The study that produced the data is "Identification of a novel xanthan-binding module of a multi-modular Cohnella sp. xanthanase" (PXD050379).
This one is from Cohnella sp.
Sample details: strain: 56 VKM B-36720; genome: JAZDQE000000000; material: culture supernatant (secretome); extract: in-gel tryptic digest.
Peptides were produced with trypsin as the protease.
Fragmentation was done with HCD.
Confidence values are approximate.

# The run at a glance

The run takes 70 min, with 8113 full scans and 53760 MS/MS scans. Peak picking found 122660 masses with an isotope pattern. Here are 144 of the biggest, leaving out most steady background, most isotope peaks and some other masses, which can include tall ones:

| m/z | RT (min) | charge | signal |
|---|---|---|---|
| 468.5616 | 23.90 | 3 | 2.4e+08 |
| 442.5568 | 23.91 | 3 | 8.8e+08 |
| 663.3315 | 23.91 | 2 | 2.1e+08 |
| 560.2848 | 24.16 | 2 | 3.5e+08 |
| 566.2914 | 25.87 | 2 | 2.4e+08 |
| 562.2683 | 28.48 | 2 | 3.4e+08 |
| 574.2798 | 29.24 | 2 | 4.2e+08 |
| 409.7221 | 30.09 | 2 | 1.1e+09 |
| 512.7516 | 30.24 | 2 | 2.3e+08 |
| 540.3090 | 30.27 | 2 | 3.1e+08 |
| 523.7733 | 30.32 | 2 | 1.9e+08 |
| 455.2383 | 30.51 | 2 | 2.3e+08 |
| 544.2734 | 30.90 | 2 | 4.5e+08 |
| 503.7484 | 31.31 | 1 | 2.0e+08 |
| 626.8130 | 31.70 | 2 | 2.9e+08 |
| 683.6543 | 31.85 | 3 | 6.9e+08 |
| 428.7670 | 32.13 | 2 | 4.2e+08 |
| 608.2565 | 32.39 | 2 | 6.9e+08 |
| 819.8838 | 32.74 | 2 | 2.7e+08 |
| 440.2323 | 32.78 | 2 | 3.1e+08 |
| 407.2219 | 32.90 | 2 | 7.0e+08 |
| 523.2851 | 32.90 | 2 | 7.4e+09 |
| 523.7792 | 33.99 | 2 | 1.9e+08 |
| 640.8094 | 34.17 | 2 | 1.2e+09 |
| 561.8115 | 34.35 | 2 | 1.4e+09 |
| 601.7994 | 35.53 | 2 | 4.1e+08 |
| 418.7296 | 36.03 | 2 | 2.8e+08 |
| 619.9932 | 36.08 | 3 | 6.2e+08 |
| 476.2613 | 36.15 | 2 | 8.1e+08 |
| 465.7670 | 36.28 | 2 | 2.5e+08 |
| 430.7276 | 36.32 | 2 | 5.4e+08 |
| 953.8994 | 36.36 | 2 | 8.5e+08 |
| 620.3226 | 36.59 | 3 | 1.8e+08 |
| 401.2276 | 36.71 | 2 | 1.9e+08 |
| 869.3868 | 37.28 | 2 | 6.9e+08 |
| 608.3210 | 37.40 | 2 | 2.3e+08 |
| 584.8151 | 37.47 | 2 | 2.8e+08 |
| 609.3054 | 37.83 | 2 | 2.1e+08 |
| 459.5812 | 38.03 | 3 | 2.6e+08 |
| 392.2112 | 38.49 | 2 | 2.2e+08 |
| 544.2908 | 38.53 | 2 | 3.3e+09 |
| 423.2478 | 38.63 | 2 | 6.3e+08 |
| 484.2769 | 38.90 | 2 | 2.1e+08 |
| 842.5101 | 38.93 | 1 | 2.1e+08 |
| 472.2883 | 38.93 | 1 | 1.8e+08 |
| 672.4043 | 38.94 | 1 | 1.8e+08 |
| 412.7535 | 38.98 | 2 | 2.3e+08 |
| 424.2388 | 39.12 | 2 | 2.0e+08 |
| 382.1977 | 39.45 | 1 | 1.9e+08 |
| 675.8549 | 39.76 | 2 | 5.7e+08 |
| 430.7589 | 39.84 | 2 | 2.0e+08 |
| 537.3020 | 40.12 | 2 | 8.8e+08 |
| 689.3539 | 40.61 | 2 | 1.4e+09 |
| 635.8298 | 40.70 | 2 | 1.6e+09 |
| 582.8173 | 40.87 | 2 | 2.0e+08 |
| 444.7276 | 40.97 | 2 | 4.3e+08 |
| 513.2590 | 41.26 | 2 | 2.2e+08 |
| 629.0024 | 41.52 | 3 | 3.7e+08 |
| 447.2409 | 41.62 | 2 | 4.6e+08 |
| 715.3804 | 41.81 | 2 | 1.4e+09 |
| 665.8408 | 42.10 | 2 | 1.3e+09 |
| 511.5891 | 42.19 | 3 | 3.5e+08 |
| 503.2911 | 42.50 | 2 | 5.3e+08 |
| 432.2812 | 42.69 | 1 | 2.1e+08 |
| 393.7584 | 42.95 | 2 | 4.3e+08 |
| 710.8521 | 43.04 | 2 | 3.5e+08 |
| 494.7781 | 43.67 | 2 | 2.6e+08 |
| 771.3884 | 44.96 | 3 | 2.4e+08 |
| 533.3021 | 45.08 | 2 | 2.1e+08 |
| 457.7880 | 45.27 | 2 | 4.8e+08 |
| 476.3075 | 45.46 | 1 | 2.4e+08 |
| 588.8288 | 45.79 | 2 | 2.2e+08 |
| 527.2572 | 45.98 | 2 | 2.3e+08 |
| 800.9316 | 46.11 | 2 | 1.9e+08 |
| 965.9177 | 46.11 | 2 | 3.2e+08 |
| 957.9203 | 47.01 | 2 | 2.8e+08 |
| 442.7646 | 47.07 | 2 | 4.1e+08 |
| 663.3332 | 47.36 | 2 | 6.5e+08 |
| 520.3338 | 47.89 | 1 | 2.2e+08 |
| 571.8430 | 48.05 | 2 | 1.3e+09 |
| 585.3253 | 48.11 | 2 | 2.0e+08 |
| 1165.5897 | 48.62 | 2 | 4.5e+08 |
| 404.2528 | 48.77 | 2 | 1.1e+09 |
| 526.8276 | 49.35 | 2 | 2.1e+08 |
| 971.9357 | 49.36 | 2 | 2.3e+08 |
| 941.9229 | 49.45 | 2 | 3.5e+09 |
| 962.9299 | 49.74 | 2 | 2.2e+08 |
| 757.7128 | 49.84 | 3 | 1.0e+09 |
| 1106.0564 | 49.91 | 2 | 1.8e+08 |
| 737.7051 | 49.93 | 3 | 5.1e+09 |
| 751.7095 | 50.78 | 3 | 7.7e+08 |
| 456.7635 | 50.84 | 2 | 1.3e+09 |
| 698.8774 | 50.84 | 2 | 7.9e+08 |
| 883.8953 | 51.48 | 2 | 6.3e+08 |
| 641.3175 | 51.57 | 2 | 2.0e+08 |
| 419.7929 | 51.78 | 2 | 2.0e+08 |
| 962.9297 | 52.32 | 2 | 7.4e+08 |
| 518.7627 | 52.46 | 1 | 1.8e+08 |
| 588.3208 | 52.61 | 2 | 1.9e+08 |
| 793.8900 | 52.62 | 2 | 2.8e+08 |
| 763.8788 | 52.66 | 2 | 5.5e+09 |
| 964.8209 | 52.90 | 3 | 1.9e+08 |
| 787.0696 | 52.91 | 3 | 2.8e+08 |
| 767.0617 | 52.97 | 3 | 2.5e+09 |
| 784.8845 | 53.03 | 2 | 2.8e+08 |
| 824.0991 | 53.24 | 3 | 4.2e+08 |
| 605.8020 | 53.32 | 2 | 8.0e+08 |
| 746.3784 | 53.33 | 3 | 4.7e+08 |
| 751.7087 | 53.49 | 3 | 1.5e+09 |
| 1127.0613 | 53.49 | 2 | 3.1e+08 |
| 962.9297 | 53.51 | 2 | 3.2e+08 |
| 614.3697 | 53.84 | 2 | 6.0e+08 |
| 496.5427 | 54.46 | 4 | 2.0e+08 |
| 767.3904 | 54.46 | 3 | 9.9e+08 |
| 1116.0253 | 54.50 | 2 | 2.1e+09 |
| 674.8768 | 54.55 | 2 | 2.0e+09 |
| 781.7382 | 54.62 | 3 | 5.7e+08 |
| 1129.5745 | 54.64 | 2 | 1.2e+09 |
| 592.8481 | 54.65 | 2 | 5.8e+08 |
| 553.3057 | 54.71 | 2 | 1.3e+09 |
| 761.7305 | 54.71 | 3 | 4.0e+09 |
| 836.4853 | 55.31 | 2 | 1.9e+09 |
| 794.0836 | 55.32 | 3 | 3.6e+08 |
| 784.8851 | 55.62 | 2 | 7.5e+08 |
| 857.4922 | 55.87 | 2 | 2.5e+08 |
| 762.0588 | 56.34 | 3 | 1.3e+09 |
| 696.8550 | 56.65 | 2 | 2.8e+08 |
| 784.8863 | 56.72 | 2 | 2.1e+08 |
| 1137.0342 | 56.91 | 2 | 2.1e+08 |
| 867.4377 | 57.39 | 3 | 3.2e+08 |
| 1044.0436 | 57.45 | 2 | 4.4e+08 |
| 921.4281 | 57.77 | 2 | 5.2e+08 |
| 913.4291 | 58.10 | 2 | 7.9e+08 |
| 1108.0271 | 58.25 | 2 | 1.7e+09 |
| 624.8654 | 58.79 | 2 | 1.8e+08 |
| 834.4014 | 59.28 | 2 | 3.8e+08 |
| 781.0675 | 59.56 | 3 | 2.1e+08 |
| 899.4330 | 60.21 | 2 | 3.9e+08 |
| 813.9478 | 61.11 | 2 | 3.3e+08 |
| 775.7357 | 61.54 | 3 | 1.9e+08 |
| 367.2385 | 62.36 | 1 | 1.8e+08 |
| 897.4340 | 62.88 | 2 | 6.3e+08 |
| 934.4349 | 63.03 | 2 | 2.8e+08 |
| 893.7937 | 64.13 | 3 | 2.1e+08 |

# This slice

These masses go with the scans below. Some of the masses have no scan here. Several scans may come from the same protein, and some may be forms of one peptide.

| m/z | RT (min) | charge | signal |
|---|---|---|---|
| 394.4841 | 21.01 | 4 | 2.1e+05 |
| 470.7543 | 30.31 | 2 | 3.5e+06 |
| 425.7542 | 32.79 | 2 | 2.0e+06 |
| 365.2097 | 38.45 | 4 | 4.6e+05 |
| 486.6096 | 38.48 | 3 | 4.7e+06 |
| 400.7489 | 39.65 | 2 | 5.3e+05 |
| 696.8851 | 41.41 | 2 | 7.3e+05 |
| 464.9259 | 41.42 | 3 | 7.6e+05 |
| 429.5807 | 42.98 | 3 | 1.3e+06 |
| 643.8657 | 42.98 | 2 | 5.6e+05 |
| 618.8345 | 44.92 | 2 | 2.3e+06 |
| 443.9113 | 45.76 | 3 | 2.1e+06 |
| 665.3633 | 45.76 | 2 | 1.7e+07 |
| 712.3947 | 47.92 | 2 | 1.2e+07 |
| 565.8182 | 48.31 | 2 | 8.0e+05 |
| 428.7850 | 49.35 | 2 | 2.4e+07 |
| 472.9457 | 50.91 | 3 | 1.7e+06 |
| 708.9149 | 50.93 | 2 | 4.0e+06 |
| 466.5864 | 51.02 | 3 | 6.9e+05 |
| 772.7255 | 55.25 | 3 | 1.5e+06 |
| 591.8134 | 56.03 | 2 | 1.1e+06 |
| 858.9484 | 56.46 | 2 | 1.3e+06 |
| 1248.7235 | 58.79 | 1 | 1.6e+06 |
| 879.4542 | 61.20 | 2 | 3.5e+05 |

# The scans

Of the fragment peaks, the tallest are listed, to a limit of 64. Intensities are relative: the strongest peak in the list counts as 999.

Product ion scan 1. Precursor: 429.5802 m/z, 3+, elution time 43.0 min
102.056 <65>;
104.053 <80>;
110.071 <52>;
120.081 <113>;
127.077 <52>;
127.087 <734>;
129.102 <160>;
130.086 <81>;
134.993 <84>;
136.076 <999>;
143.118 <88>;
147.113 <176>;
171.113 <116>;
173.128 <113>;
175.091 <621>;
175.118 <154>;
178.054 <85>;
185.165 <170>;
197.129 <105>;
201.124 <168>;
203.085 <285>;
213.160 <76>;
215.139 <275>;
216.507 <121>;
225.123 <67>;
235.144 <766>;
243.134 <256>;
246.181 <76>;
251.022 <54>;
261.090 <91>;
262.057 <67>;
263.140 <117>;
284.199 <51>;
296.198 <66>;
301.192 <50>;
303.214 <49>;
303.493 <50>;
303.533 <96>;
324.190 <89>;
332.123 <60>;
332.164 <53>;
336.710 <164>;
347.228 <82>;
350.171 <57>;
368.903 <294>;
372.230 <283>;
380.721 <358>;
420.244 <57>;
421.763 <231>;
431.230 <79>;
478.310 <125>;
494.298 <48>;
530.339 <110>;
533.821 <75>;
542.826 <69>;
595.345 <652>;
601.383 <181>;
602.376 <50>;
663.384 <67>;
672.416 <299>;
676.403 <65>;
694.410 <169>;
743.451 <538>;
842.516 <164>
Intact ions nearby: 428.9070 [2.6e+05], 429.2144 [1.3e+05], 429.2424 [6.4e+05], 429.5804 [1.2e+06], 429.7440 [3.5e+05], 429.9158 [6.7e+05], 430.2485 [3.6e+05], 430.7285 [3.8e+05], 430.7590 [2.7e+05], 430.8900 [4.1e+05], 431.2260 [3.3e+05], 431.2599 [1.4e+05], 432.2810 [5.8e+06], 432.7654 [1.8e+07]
What each peak is: y1 +R = 175.118, y2 +K = 303.214, y4 +NL = 530.339, y5 +A = 601.383, y5++ = 301.192, y6 +A = 672.416, y6++ = 336.710, y7 +A = 743.451, y7++ = 372.230, y8 +V = 842.516, y8++ = 421.763, y9++ +L = 478.310, y10++ +E = 542.826, b2 +AM = 203.085, b3 +E = 332.123, y10-H2O++ = 533.821, a2 = 175.091, int(LVA) = 284.199, immonium E = 102.056, immonium M = 104.053
Assignment: AMELVAAANLKR (99%)
From: ATP synthase gamma chain (atpG, A0ABT6TTS4, Cohnella hashimotonis)

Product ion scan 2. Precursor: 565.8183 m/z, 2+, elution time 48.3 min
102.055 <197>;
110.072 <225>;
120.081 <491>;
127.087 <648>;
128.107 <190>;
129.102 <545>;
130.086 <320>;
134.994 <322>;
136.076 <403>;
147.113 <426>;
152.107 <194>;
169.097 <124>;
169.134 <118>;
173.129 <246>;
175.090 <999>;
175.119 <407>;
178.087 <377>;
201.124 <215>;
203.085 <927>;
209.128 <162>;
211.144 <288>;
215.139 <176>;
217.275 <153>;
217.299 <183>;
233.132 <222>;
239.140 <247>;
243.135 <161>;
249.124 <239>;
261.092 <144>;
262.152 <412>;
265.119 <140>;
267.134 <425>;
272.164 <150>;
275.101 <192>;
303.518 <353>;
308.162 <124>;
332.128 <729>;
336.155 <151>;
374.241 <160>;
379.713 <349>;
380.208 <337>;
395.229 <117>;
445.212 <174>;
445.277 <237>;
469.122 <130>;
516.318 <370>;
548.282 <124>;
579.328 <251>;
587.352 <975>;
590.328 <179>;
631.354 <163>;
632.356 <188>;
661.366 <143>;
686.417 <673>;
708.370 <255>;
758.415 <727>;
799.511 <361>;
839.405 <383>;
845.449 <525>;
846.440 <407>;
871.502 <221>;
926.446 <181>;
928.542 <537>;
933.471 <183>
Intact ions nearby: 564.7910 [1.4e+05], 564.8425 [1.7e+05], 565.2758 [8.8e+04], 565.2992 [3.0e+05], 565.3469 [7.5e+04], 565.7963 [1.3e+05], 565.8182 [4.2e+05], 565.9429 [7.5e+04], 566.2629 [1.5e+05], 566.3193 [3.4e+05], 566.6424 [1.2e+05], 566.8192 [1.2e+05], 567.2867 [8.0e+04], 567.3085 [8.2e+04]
Relative to scan 1, this peptide measures about 156.10 Da lighter. Shared peaks include that scan's b2 and b3. Shifted by that mass: that scan's y2 to 147.113 (y1 here), y4 to 374.241 (y3 here), y5 to 445.277 (y4 here), y6 to 516.318 (y5 here), y7 to 587.352 (y6 here).
What each peak is: y1 +K = 147.113, y3 +NL = 374.241, y4 +A = 445.277, y5 +A = 516.318, y6 +A = 587.352, y7 +V = 686.417, y8 +L = 799.511, y9 +E = 928.542, b2 +AM = 203.085, b3 +E = 332.128, b4 +L = 445.212, y1-H2O = 129.102, y1-NH3 = 130.086, a2 = 175.090, immonium E = 102.055
Assignment: AMELVAAANLK (99%)
From: ATP synthase gamma chain (atpG, A0ABT6TTS4, Cohnella hashimotonis)

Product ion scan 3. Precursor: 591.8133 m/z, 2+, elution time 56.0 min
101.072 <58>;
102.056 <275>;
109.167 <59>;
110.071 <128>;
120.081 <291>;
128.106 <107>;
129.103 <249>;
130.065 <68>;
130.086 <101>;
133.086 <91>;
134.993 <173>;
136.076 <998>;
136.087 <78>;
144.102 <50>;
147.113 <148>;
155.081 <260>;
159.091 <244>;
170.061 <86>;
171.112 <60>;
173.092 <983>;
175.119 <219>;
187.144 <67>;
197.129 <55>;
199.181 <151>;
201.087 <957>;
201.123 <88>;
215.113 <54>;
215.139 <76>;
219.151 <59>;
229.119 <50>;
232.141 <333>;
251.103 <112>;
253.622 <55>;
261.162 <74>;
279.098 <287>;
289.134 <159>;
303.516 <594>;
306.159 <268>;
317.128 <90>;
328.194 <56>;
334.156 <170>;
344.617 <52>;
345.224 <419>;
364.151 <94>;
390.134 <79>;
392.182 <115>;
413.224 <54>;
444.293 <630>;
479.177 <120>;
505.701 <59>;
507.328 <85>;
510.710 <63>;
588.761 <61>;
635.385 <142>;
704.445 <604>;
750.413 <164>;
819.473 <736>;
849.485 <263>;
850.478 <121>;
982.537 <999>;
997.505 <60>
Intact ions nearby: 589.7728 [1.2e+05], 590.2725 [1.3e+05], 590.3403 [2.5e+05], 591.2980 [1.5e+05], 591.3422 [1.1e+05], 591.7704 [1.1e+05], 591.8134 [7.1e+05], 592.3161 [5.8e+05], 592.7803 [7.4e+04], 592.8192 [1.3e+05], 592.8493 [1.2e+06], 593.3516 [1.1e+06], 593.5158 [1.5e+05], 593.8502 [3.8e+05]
What each peak is: y1 +R = 175.119, y2 +G = 232.141, y3 +I = 345.224, y4 +V = 444.293, y6 +LF = 704.445, y7 +D = 819.473, y8 +Y = 982.537, b2 +AE = 201.087, b3 +Y = 364.151, b4 +D = 479.177, y2-NH3 = 215.113, y3-NH3 = 328.194, a2 = 173.092, int(IG) = 171.112, int(DL-CO) = 201.123, int(DL) = 229.119, int(YD-CO) = 251.103, int(LF) = 261.162, int(YD) = 279.098, int(YDL) = 392.182, immonium E = 102.056, immonium F = 120.081, immonium Y = 136.076
Assignment: AEYDLFVIGR (99%)
From: ATP synthase gamma chain (atpG, A0ABT6TTS4, Cohnella hashimotonis)

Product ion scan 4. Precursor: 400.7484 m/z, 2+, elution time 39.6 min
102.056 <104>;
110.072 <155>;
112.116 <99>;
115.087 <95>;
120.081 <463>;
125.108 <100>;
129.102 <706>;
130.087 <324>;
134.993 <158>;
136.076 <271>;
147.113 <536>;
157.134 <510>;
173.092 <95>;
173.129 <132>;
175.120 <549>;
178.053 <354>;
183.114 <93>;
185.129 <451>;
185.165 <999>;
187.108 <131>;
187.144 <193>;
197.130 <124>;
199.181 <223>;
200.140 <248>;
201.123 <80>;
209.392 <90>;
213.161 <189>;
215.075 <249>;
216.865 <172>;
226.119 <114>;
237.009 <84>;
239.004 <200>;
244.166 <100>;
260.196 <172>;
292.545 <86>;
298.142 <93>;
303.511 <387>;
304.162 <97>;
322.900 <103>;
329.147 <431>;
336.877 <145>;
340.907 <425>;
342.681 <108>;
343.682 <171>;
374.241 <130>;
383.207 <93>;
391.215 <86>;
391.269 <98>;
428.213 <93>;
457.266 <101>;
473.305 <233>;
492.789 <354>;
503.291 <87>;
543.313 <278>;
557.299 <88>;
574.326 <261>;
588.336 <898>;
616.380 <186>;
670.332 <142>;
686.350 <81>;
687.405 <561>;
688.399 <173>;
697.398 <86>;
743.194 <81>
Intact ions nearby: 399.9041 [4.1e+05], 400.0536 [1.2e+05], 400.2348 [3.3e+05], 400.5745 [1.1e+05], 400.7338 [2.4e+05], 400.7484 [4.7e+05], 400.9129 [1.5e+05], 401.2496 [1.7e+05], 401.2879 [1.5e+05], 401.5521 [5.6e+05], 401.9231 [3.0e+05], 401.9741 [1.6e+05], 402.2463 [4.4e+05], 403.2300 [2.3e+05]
What each peak is: y1 +K = 147.113, y2 +L = 260.196, y3 +N = 374.241, y4 +V = 473.305, y5 +D = 588.336, y6 +V = 687.405, b2 +LV = 213.161, y1-H2O = 129.102, y1-NH3 = 130.087, a2 = 185.165, int(DVN) = 329.147, int(VDVN) = 428.213
Assignment: LVDVNLK (99%)
From: Extracellular solute-binding protein (KB449_19200, A0ABT6TJU6, Cohnella hashimotonis)

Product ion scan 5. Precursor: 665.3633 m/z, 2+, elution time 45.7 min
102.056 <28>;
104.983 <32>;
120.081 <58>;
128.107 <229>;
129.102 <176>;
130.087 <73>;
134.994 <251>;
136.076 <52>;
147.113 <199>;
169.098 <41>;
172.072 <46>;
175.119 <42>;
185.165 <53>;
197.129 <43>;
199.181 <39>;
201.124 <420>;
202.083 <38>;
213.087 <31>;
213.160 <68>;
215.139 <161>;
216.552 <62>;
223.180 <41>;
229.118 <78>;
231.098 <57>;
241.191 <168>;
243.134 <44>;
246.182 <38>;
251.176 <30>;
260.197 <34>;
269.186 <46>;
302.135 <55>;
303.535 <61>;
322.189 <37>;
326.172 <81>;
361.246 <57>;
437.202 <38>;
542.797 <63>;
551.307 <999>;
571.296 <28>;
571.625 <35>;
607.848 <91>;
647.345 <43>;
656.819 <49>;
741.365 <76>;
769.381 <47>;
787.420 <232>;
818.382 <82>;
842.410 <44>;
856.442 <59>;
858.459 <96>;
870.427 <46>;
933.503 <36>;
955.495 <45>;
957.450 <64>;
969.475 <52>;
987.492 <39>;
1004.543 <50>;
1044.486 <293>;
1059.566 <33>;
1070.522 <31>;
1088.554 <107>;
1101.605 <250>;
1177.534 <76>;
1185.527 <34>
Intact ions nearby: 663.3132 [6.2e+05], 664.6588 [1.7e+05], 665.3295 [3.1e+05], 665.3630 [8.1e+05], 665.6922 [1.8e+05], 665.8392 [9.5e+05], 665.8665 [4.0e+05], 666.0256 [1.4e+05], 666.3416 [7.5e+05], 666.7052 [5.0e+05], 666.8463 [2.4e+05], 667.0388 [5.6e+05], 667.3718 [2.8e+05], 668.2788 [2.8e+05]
What each peak is: y1 +K = 147.113, y2 +L = 260.197, y3 +T = 361.246, y8 = 933.503, y9 +A = 1004.543, y10 +P = 1101.605, y10++ = 551.307, y11++ +I = 607.848, b2 +DI = 229.118, b3 +P = 326.172, b9 = 969.475, b10 +T = 1070.522, y1-H2O = 129.102, y1-NH3 = 130.087, y10-NH3++ = 542.797, a2 = 201.124, int(PA) = 169.098, int(TL-H2O) = 197.129, int(TL) = 215.139, immonium F = 120.081
Assignment: DIPAFRPGDTLK (99%)
From: Large ribosomal subunit protein bL19 (rplS, A0ABT6THC1, Cohnella hashimotonis)

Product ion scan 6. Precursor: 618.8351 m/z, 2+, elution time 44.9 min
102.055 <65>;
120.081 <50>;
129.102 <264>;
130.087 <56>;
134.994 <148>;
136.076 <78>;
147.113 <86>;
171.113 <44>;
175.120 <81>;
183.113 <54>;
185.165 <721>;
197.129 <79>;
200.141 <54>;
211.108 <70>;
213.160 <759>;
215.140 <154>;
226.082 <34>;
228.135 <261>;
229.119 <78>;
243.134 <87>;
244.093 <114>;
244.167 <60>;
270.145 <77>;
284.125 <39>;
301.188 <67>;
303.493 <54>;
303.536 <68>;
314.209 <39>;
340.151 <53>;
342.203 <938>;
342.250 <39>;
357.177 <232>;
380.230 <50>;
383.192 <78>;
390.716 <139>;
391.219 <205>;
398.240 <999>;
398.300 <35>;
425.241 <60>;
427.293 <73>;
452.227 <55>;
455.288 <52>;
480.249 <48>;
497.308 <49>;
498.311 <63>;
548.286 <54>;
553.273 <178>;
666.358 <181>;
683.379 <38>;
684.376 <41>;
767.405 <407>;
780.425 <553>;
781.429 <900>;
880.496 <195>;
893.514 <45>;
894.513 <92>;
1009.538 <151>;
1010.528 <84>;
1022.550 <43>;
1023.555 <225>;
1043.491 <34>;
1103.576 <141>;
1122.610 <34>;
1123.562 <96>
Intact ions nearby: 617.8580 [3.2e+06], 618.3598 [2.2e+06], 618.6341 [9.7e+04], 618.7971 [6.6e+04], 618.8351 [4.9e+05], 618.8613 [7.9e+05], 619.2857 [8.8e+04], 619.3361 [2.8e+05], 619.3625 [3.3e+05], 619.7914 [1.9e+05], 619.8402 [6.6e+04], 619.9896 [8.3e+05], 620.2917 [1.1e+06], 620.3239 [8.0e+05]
What each peak is: y1 +R = 175.120, y3 +YN = 452.227, y4 +T = 553.273, y5 +L = 666.358, y6 +T = 767.405, y7 +L = 880.496, y8 +E = 1009.538, b2 +IN = 228.135, b3 +E = 357.177, b2-NH3 = 211.108, b3-NH3 = 340.151, a2 = 200.141, immonium E = 102.055, immonium Y = 136.076
Assignment: INELTLTYNR (99%)
From: ATP synthase gamma chain (atpG, A0ABT6TTS4, Cohnella hashimotonis)

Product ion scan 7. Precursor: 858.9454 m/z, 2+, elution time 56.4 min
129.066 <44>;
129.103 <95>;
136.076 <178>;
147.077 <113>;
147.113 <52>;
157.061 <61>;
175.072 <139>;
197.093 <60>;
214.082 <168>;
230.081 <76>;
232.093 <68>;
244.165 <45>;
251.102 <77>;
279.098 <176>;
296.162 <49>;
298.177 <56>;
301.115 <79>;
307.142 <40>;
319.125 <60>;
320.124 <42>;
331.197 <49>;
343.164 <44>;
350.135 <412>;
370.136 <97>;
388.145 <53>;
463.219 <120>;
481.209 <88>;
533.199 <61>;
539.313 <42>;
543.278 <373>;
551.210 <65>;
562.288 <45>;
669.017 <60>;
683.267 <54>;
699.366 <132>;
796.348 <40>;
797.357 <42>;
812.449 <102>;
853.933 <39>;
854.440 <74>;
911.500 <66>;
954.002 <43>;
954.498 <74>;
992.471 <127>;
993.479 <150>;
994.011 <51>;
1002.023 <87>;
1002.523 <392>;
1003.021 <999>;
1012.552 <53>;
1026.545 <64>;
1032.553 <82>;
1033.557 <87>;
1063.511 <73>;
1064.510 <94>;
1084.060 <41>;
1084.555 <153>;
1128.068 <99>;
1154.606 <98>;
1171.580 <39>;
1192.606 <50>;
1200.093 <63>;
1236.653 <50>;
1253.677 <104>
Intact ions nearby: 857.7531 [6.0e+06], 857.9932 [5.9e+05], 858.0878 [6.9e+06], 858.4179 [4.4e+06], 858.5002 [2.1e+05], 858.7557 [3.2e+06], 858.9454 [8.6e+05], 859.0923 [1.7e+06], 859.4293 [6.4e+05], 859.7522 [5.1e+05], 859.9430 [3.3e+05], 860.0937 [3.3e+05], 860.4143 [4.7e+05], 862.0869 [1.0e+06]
What each peak is: y1 +K = 147.113, y2 +P = 244.165, y3 +S = 331.197, y5 +PD = 543.278, y7 +GV = 699.366, y8 +I = 812.449, y10 +DV = 1026.545, y11 +Q = 1154.606, y12 +V = 1253.677, b2 +DY = 279.098, b3 +A = 350.135, b4 +I = 463.219, b5 +V = 562.288, y1-H2O = 129.103, y12-NH3 = 1236.653, a2 = 251.102, int(VQD) = 343.164, immonium Y = 136.076
Assignment: DYAIVQDVIGVPDSPK via the M+1 peak (99%)
From: ATP synthase gamma chain (atpG, A0ABT6TTS4, Cohnella hashimotonis)

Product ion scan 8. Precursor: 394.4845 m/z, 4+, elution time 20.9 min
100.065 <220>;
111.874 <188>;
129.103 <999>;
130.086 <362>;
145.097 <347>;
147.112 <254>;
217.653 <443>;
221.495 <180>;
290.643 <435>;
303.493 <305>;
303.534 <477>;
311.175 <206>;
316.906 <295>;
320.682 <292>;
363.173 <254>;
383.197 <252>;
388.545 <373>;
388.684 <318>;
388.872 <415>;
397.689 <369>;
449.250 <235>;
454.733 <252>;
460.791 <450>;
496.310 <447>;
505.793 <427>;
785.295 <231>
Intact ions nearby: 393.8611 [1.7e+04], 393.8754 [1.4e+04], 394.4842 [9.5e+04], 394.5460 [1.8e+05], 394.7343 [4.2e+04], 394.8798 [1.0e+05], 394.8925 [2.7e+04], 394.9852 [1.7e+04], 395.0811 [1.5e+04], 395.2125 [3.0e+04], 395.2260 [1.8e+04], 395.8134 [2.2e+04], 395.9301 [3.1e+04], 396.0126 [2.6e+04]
What each peak is: nothing assigned
Assignment: not identified

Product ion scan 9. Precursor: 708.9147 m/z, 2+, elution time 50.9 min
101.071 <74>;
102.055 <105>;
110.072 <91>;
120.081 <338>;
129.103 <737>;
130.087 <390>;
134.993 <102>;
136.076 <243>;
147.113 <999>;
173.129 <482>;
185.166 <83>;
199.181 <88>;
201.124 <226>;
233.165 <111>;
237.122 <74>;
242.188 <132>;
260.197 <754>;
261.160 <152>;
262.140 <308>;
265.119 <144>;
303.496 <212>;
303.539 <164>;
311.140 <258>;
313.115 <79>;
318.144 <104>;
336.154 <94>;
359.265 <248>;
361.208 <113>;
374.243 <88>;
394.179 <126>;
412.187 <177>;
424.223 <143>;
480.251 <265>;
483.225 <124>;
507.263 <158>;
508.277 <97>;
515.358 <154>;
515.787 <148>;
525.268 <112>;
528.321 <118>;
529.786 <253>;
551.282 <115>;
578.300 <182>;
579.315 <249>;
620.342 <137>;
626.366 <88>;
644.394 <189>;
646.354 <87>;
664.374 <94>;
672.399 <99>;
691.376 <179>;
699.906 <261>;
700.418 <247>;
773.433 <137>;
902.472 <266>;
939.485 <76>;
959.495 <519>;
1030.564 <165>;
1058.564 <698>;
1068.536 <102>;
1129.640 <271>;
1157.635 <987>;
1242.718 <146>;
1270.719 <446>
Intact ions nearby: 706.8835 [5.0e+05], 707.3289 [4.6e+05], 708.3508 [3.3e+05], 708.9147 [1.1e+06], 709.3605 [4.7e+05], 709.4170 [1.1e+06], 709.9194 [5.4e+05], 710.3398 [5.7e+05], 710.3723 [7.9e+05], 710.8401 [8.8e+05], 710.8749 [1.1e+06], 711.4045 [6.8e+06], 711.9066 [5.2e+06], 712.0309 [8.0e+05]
What each peak is: y1 +K = 147.113, y2 +I = 260.197, y3 +V = 359.265, y5 +GV = 515.358, y6 +E = 644.394, b5 = 626.366, b6 +F = 773.433, b7 +E = 902.472, b8 +G = 959.495, b8++ = 480.251, b9 +V = 1058.564, b9++ = 529.786, b10 +V = 1157.635, b10++ = 579.315, b11 +I = 1270.719, y1-H2O = 129.103, y1-NH3 = 130.087, y2-H2O = 242.188, a1 = 102.055, a9 = 1030.564, a10 = 1129.640, a11 = 1242.718, precursor-H2O++ = 699.906, int(LF-CO) = 233.165, int(LF) = 261.160, immonium Q = 101.071, immonium F = 120.081
Assignment: ERVQLFEGVVIK (95%)
From: Large ribosomal subunit protein bL19 (rplS, A0ABT6THC1, Cohnella hashimotonis)

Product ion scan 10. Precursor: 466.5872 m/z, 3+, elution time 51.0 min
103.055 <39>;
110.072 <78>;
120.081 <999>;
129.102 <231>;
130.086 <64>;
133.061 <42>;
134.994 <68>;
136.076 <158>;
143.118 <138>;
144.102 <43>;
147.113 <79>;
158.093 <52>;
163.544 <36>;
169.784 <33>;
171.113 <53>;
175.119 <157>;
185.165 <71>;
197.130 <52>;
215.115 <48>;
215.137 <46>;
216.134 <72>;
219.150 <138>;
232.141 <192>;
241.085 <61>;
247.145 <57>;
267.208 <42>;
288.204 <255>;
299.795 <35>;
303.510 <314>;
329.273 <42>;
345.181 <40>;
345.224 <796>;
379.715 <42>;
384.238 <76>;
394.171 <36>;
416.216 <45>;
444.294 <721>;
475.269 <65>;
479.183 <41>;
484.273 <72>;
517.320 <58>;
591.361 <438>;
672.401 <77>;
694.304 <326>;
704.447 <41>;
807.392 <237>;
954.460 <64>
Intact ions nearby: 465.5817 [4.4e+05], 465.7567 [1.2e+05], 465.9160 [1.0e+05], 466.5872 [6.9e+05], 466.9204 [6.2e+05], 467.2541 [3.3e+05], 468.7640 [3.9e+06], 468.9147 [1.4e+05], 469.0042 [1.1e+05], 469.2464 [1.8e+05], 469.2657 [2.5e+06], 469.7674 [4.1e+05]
Compared with scan 3, the neutral mass is about 215.13 Da heavier. Shared peaks include scan 3's y1, y2, y3, y4 and y6. Shifted by that mass: scan 3's b2 to 416.216 (b4 here), b4 to 694.304 (b6 here).
What each peak is: y1 +R = 175.119, y2 +G = 232.141, y3 +I = 345.224, y4 +V = 444.294, y5 +F = 591.361, y6 +L = 704.447, b2 +SK = 216.134, b4 +AE = 416.216, b6 +YD = 694.304, b7 +L = 807.392, b8 +F = 954.460, y1-NH3 = 158.093, y2-NH3 = 215.115, int(IG-CO) = 143.118, int(IG) = 171.113, int(FV-CO) = 219.150, int(FV) = 247.145, immonium F = 120.081, immonium Y = 136.076
Assignment: SKAEYDLFVIGR (98%)
From: ATP synthase gamma chain (atpG, A0ABT6TTS4, Cohnella hashimotonis)

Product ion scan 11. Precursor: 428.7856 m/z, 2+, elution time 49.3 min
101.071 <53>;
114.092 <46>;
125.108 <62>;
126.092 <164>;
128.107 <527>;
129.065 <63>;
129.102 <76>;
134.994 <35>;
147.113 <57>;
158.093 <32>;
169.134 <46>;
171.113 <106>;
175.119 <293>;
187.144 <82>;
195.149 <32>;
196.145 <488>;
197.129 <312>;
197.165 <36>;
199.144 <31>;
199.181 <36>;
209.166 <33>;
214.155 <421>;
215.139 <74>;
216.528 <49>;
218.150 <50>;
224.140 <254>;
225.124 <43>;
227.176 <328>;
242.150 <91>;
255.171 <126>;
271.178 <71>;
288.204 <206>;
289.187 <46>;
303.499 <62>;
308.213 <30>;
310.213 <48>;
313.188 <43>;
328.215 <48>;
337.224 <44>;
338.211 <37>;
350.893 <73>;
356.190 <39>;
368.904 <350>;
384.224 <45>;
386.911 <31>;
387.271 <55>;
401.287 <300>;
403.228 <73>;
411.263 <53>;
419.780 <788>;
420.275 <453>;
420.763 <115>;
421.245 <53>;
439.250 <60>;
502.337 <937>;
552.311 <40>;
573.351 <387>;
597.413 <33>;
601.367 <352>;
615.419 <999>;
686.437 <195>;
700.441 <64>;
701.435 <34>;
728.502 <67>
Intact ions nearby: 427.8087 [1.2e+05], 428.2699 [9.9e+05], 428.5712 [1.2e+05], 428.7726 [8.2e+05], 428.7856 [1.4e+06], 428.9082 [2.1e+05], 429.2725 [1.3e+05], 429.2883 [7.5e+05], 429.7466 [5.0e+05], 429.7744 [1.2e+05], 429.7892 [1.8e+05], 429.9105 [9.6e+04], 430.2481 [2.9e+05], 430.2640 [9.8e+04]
What each peak is: y1 +R = 175.119, y2 +L = 288.204, y3 +I = 401.287, y4 +T = 502.337, y5 +I = 615.419, y5++ = 308.213, y6 +I = 728.502, b2 +QI = 242.150, y1-NH3 = 158.093, y2-NH3 = 271.178, y5-H2O = 597.413, b2-H2O = 224.140, b2-NH3 = 225.124, b3-H2O = 337.224, b3-NH3 = 338.211, a1 = 101.071, a2 = 214.155, precursor-H2O++ = 419.780, precursor-NH3++ = 420.275, int(IT-CO) = 187.144, int(IT-H2O) = 197.129, int(II-CO) = 199.181, int(IT) = 215.139, int(II) = 227.176
Assignment: QIITILR (99%)
From: Small ribosomal subunit protein uS10 (rpsJ, A0ABT6TBP9, Cohnella hashimotonis)

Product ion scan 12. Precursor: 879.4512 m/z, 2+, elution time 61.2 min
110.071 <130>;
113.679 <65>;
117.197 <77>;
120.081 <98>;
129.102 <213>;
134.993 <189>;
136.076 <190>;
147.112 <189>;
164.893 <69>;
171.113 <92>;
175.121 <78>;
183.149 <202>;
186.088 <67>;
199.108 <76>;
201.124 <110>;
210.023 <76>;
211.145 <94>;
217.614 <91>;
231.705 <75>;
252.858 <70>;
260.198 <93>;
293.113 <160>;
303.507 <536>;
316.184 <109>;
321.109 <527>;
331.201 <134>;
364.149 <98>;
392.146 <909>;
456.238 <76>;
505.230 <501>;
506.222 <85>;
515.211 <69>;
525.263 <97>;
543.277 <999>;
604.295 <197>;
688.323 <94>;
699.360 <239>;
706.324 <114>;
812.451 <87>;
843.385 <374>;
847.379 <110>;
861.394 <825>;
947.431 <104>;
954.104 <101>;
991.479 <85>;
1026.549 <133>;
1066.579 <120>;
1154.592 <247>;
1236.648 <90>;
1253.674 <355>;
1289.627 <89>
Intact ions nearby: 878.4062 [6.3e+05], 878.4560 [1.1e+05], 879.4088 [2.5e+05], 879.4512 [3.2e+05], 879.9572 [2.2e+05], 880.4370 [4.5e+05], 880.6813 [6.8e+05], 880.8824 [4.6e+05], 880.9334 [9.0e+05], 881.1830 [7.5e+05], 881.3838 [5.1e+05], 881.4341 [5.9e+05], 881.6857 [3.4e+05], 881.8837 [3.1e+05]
What each peak is: y1 +K = 147.112, y3 +SP = 331.201, y5 +PD = 543.277, y7 +GV = 699.360, y8 +I = 812.451, y10 +DV = 1026.549, y11 +Q = 1154.592, y12 +V = 1253.674, b2 +(+42.01)-DY = 321.109, b3 +A = 392.146, b4 +I = 505.230, b5 +V = 604.295, b7 +QD = 847.379, y1-H2O = 129.102, y5-H2O = 525.263, y12-NH3 = 1236.648, a2 = 293.113, a3 = 364.149, int(IG) = 171.113, immonium Y = 136.076
Assignment: (+42.01)-DYAIVQDVIGVPDSPK (85%)
From: ATP synthase gamma chain (atpG, A0ABT6TTS4, Cohnella hashimotonis)

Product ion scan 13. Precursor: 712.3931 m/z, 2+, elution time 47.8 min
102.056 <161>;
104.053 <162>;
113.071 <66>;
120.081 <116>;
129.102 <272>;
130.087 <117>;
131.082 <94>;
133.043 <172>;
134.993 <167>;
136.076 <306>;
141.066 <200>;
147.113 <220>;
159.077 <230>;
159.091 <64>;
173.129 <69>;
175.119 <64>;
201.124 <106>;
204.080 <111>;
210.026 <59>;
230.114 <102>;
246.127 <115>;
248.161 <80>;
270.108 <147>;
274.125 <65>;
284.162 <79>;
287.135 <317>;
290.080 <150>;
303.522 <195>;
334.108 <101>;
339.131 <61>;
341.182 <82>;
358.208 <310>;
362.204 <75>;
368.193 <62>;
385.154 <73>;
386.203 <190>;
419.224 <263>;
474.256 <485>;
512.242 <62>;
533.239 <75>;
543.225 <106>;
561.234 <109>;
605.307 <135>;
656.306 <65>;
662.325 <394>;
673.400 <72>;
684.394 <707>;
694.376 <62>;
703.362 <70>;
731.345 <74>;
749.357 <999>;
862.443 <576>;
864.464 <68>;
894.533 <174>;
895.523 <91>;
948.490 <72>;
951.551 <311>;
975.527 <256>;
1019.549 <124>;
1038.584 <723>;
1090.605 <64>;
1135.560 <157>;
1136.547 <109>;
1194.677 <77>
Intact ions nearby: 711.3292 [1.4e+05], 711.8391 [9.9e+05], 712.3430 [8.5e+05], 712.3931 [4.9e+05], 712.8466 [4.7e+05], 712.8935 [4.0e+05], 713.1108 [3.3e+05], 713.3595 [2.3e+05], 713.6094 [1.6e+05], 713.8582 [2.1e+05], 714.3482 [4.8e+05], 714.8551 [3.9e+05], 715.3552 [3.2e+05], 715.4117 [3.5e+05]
What each peak is: y1 +K = 147.113, y4 +PTE = 474.256, y6 +PL = 684.394, y8 +PI = 894.533, y9 +G = 951.551, y10 +S = 1038.584, y12 +GV = 1194.677, b2 +TG = 159.077, b3 +A = 230.114, b4 +G = 287.135, b5 +V = 386.203, y1-H2O = 129.102, y1-NH3 = 130.087, b2-H2O = 141.066, b5-H2O = 368.193, b7-H2O = 512.242, a2 = 131.082, a5 = 358.208, int(VSGP) = 341.182, immonium E = 102.056
Assignment: TGAGVSGPIPLPTEK (99%)
From: Small ribosomal subunit protein uS10 (rpsJ, A0ABT6TBP9, Cohnella hashimotonis)

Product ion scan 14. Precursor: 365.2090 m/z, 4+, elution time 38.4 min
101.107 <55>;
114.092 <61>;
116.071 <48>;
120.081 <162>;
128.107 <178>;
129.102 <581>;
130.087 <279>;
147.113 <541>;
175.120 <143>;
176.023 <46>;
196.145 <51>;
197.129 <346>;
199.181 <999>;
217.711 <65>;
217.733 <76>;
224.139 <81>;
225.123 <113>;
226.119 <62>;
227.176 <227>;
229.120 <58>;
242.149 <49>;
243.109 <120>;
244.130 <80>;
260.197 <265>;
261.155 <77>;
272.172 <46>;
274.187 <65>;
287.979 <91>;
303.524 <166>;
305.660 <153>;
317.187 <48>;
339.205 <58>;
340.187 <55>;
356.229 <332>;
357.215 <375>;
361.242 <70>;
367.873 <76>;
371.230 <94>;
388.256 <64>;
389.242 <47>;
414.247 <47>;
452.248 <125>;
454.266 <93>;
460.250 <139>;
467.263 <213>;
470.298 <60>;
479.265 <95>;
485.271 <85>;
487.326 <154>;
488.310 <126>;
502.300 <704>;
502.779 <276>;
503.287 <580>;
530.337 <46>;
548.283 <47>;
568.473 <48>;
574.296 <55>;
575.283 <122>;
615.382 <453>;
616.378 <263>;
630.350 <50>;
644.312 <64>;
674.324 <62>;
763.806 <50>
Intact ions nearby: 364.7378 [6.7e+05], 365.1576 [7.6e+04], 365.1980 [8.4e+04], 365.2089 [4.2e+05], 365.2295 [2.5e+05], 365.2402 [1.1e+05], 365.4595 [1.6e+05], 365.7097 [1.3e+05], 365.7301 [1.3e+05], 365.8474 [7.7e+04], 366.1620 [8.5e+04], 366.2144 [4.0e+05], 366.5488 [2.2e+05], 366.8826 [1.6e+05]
Relative to scan 5, the neutral mass is about 128.09 Da heavier. Shared peaks include scan 5's y1, y2 and y3. Moved by the same mass: that scan's b2 to 357.215 (b3 here), b3 to 454.266 (b4 here).
What each peak is: y1 +K = 147.113, y2 +L = 260.197, y3 +T = 361.242, y6 +PGD = 630.350, y8++ +FR = 467.263, y9++ +A = 502.779, y10+++ +P = 367.873, b2 +KD = 244.130, b3 +I = 357.215, b4 +P = 454.266, y1-H2O = 129.102, y1-NH3 = 130.087, b2-H2O = 226.119, b3-H2O = 339.205, b3-NH3 = 340.187, a1 = 101.107, immonium F = 120.081
Assignment: KDIPAFRPGDTLK (99%)
From: Large ribosomal subunit protein bL19 (rplS, A0ABT6THC1, Cohnella hashimotonis)

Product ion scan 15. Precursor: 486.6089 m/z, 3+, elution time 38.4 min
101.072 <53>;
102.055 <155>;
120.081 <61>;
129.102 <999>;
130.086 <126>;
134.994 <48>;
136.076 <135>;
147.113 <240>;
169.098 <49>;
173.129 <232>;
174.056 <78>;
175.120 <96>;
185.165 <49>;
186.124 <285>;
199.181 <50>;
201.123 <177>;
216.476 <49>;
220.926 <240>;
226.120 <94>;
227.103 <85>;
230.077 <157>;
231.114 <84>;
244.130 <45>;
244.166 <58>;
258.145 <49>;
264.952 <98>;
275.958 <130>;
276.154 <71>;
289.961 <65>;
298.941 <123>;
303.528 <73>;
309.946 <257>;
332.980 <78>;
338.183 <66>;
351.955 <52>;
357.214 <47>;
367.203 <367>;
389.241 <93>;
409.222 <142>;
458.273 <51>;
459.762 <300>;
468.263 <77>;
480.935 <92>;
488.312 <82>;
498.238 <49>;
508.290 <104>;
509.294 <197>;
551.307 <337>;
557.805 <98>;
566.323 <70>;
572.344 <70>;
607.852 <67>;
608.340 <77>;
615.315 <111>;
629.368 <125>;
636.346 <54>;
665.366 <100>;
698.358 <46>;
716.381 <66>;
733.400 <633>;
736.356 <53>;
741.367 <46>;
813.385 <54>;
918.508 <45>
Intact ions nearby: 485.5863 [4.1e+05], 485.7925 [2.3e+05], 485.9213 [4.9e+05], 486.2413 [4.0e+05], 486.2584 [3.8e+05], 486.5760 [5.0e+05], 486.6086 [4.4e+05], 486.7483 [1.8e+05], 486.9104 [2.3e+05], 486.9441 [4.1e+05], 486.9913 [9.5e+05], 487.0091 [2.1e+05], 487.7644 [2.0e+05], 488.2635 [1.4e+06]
The same neutral mass as scan 14, in a different charge state and at about the same time. Recurring here: that scan's b2, b3 and y1.
What each peak is: y1 +K = 147.113, y10++ = 551.307, y11++ +I = 607.852, y12++ +D = 665.366, b2 +KD = 244.130, b3 +I = 357.214, y1-H2O = 129.102, y1-NH3 = 130.086, y5-H2O++ = 258.145, b2-H2O = 226.120, b2-NH3 = 227.103, precursor-NH3+++ = 480.935, immonium F = 120.081
Assignment: KDIPAFRPGDTLK (90%)
From: Large ribosomal subunit protein bL19 (rplS, A0ABT6THC1, Cohnella hashimotonis)

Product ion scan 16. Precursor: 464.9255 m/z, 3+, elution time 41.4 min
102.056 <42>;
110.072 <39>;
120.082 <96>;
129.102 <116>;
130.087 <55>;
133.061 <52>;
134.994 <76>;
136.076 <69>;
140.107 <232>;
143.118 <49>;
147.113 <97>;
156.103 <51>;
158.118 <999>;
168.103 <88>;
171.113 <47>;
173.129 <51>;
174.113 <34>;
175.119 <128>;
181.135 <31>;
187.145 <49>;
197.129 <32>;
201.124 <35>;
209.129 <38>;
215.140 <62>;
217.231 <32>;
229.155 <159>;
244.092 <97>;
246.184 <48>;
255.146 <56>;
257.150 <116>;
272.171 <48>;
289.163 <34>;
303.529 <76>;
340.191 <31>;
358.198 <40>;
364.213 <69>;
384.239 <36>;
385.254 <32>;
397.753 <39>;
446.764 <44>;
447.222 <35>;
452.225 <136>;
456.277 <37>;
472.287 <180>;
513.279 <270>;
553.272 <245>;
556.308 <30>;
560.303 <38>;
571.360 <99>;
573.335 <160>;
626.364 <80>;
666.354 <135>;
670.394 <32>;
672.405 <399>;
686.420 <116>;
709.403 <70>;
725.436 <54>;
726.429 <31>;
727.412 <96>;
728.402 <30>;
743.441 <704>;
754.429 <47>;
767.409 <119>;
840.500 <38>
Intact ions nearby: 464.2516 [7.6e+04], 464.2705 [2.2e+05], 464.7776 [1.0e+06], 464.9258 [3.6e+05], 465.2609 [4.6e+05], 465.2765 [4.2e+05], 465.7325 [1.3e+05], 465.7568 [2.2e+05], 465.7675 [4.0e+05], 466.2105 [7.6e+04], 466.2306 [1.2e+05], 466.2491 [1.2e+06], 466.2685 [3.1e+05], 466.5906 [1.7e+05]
Compared with scan 6, the neutral mass is about 156.10 Da heavier. Shared peaks include scan 6's y1, y3, y4, y5 and y6. Moved by the same mass: that scan's b2 to 384.239 (b3 here), b3 to 513.279 (b4 here).
What each peak is: y1 +R = 175.119, y2 +N = 289.163, y3 +Y = 452.225, y4 +T = 553.272, y5 +L = 666.354, y6 +T = 767.409, b3 +RIN = 384.239, b4 +E = 513.279, b5 +L = 626.364, b6 +T = 727.412, b6++ = 364.213, b7 +L = 840.500, b6-H2O = 709.403, immonium E = 102.056, immonium Y = 136.076
Assignment: RINELTLTYNR (99%)
From: ATP synthase gamma chain (atpG, A0ABT6TTS4, Cohnella hashimotonis)

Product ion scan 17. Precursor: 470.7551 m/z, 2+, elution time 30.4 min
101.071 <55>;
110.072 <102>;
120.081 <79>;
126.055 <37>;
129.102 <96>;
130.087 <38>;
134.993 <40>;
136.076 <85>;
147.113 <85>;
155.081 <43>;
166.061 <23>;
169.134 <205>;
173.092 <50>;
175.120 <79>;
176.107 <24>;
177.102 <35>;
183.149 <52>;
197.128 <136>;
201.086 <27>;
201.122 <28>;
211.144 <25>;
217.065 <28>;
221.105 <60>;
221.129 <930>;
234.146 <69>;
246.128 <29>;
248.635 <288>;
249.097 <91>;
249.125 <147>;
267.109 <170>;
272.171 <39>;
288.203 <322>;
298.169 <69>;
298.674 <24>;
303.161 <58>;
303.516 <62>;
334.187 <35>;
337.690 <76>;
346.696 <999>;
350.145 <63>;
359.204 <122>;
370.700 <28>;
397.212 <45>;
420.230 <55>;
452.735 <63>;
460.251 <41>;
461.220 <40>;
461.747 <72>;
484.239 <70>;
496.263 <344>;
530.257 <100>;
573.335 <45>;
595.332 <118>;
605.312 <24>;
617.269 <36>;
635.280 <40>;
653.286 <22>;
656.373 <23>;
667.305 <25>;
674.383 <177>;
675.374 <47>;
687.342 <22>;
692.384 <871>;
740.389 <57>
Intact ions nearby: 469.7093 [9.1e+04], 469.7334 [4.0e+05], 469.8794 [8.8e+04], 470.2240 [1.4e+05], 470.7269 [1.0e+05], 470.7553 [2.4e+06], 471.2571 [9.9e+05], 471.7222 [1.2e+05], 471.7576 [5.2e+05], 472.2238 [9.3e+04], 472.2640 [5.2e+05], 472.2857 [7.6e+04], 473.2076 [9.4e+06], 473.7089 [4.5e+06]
What each peak is: y1 +R = 175.120, y2 +P = 272.171, y3 +S = 359.204, y4 +H = 496.263, y4++ = 248.635, y5 +V = 595.332, y5++ = 298.169, y6 +P = 692.384, y6++ = 346.696, y7++ +F = 420.230, b2 +TF = 249.125, y6-H2O++ = 337.690, a2 = 221.129, precursor-H2O++ = 461.747, int(PV-CO) = 169.134, int(PV) = 197.128, int(PVH) = 334.187, immonium H = 110.072, immonium F = 120.081
Assignment: TFPVHSPR (99%)
From: Large ribosomal subunit protein bL19 (rplS, A0ABT6THC1, Cohnella hashimotonis)

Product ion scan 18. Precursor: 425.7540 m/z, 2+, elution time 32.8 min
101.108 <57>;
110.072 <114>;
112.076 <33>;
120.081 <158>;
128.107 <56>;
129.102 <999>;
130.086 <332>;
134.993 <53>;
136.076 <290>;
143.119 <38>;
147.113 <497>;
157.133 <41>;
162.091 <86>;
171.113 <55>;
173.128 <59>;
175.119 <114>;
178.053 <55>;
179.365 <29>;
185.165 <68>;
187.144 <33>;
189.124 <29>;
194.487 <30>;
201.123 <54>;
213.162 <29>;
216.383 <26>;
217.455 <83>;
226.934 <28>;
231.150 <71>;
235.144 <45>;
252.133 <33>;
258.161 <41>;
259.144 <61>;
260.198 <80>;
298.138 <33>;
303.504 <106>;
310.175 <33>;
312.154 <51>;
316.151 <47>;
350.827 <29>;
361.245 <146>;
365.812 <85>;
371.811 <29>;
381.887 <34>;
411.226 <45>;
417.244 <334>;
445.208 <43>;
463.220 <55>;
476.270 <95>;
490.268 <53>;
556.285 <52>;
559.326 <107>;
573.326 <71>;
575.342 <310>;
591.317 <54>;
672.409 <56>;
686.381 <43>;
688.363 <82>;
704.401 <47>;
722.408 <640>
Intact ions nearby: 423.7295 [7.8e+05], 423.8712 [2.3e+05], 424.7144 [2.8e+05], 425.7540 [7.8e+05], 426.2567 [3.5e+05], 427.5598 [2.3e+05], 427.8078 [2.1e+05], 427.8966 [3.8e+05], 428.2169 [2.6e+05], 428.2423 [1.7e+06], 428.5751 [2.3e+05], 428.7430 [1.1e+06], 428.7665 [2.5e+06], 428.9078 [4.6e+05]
What each peak is: y1 +K = 147.113, y2 +L = 260.198, y3 +T = 361.245, y4 +D = 476.270, y5 +V = 575.342, y6 +F = 722.408, b4 = 490.268, b5 +T = 591.317, b6 +L = 704.401, y1-H2O = 129.102, y1-NH3 = 130.086, b2-H2O = 258.161, b2-NH3 = 259.144, b6-H2O = 686.381, a1 = 101.108, precursor-NH3++ = 417.244, int(VDT-H2O) = 298.138, int(VDT) = 316.151, int(FVDT) = 463.220, immonium F = 120.081
Assignment: KFVDTLK (98%)
From: ATP synthase gamma chain (atpG, A0ABT6TTS4, Cohnella hashimotonis)

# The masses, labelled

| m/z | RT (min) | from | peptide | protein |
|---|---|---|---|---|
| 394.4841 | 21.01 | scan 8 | unassigned | - |
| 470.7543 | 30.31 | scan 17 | TFPVHSPR | rplS |
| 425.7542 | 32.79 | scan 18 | KFVDTLK | atpG |
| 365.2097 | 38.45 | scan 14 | KDIPAFRPGDTLK | rplS |
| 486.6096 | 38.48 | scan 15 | KDIPAFRPGDTLK | rplS |
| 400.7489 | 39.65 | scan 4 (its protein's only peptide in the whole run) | LVDVNLK | Extracellular solute-binding protein (A0ABT6TJU6) (rests on one peptide) |
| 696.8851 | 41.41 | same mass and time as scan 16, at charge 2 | RINELTLTYNR | atpG |
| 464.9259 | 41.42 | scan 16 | RINELTLTYNR | atpG |
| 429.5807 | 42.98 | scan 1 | AMELVAAANLKR | atpG |
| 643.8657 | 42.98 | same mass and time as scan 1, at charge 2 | AMELVAAANLKR | atpG |
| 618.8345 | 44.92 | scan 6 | INELTLTYNR | atpG |
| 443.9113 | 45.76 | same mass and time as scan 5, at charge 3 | DIPAFRPGDTLK | rplS |
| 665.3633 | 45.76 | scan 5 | DIPAFRPGDTLK | rplS |
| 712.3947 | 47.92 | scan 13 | TGAGVSGPIPLPTEK | rpsJ |
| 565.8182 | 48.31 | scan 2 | AMELVAAANLK | atpG |
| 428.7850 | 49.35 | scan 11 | QIITILR | rpsJ |
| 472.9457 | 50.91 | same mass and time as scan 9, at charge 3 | ERVQLFEGVVIK | rplS |
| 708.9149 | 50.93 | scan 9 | ERVQLFEGVVIK | rplS |
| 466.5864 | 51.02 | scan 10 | SKAEYDLFVIGR | atpG |
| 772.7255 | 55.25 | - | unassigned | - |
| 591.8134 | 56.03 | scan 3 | AEYDLFVIGR | atpG |
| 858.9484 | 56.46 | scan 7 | DYAIVQDVIGVPDSPK via the M+1 peak | atpG |
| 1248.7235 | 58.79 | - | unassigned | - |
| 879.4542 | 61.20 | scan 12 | (+42.01)-DYAIVQDVIGVPDSPK | atpG |

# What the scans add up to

- Scans 1, 2, 3, 6, 7, 10, 12, 16 and 18: 8 peptides of ATP synthase gamma chain (atpG, A0ABT6TTS4, Cohnella hashimotonis). These scans cover residues 24-35, 99-105, 110-121, 131-146 and 260-270 of its 291 residues.
- Scans 5, 9, 14, 15 and 17: 4 peptides of Large ribosomal subunit protein bL19 (rplS, A0ABT6THC1, Cohnella hashimotonis). These scans cover residues 14-26, 37-48 and 72-79 of its 113 residues.
- Scans 11 and 13: 2 peptides of Small ribosomal subunit protein uS10 (rpsJ, A0ABT6TBP9, Cohnella hashimotonis). These scans cover residues 32-53 of its 102 residues.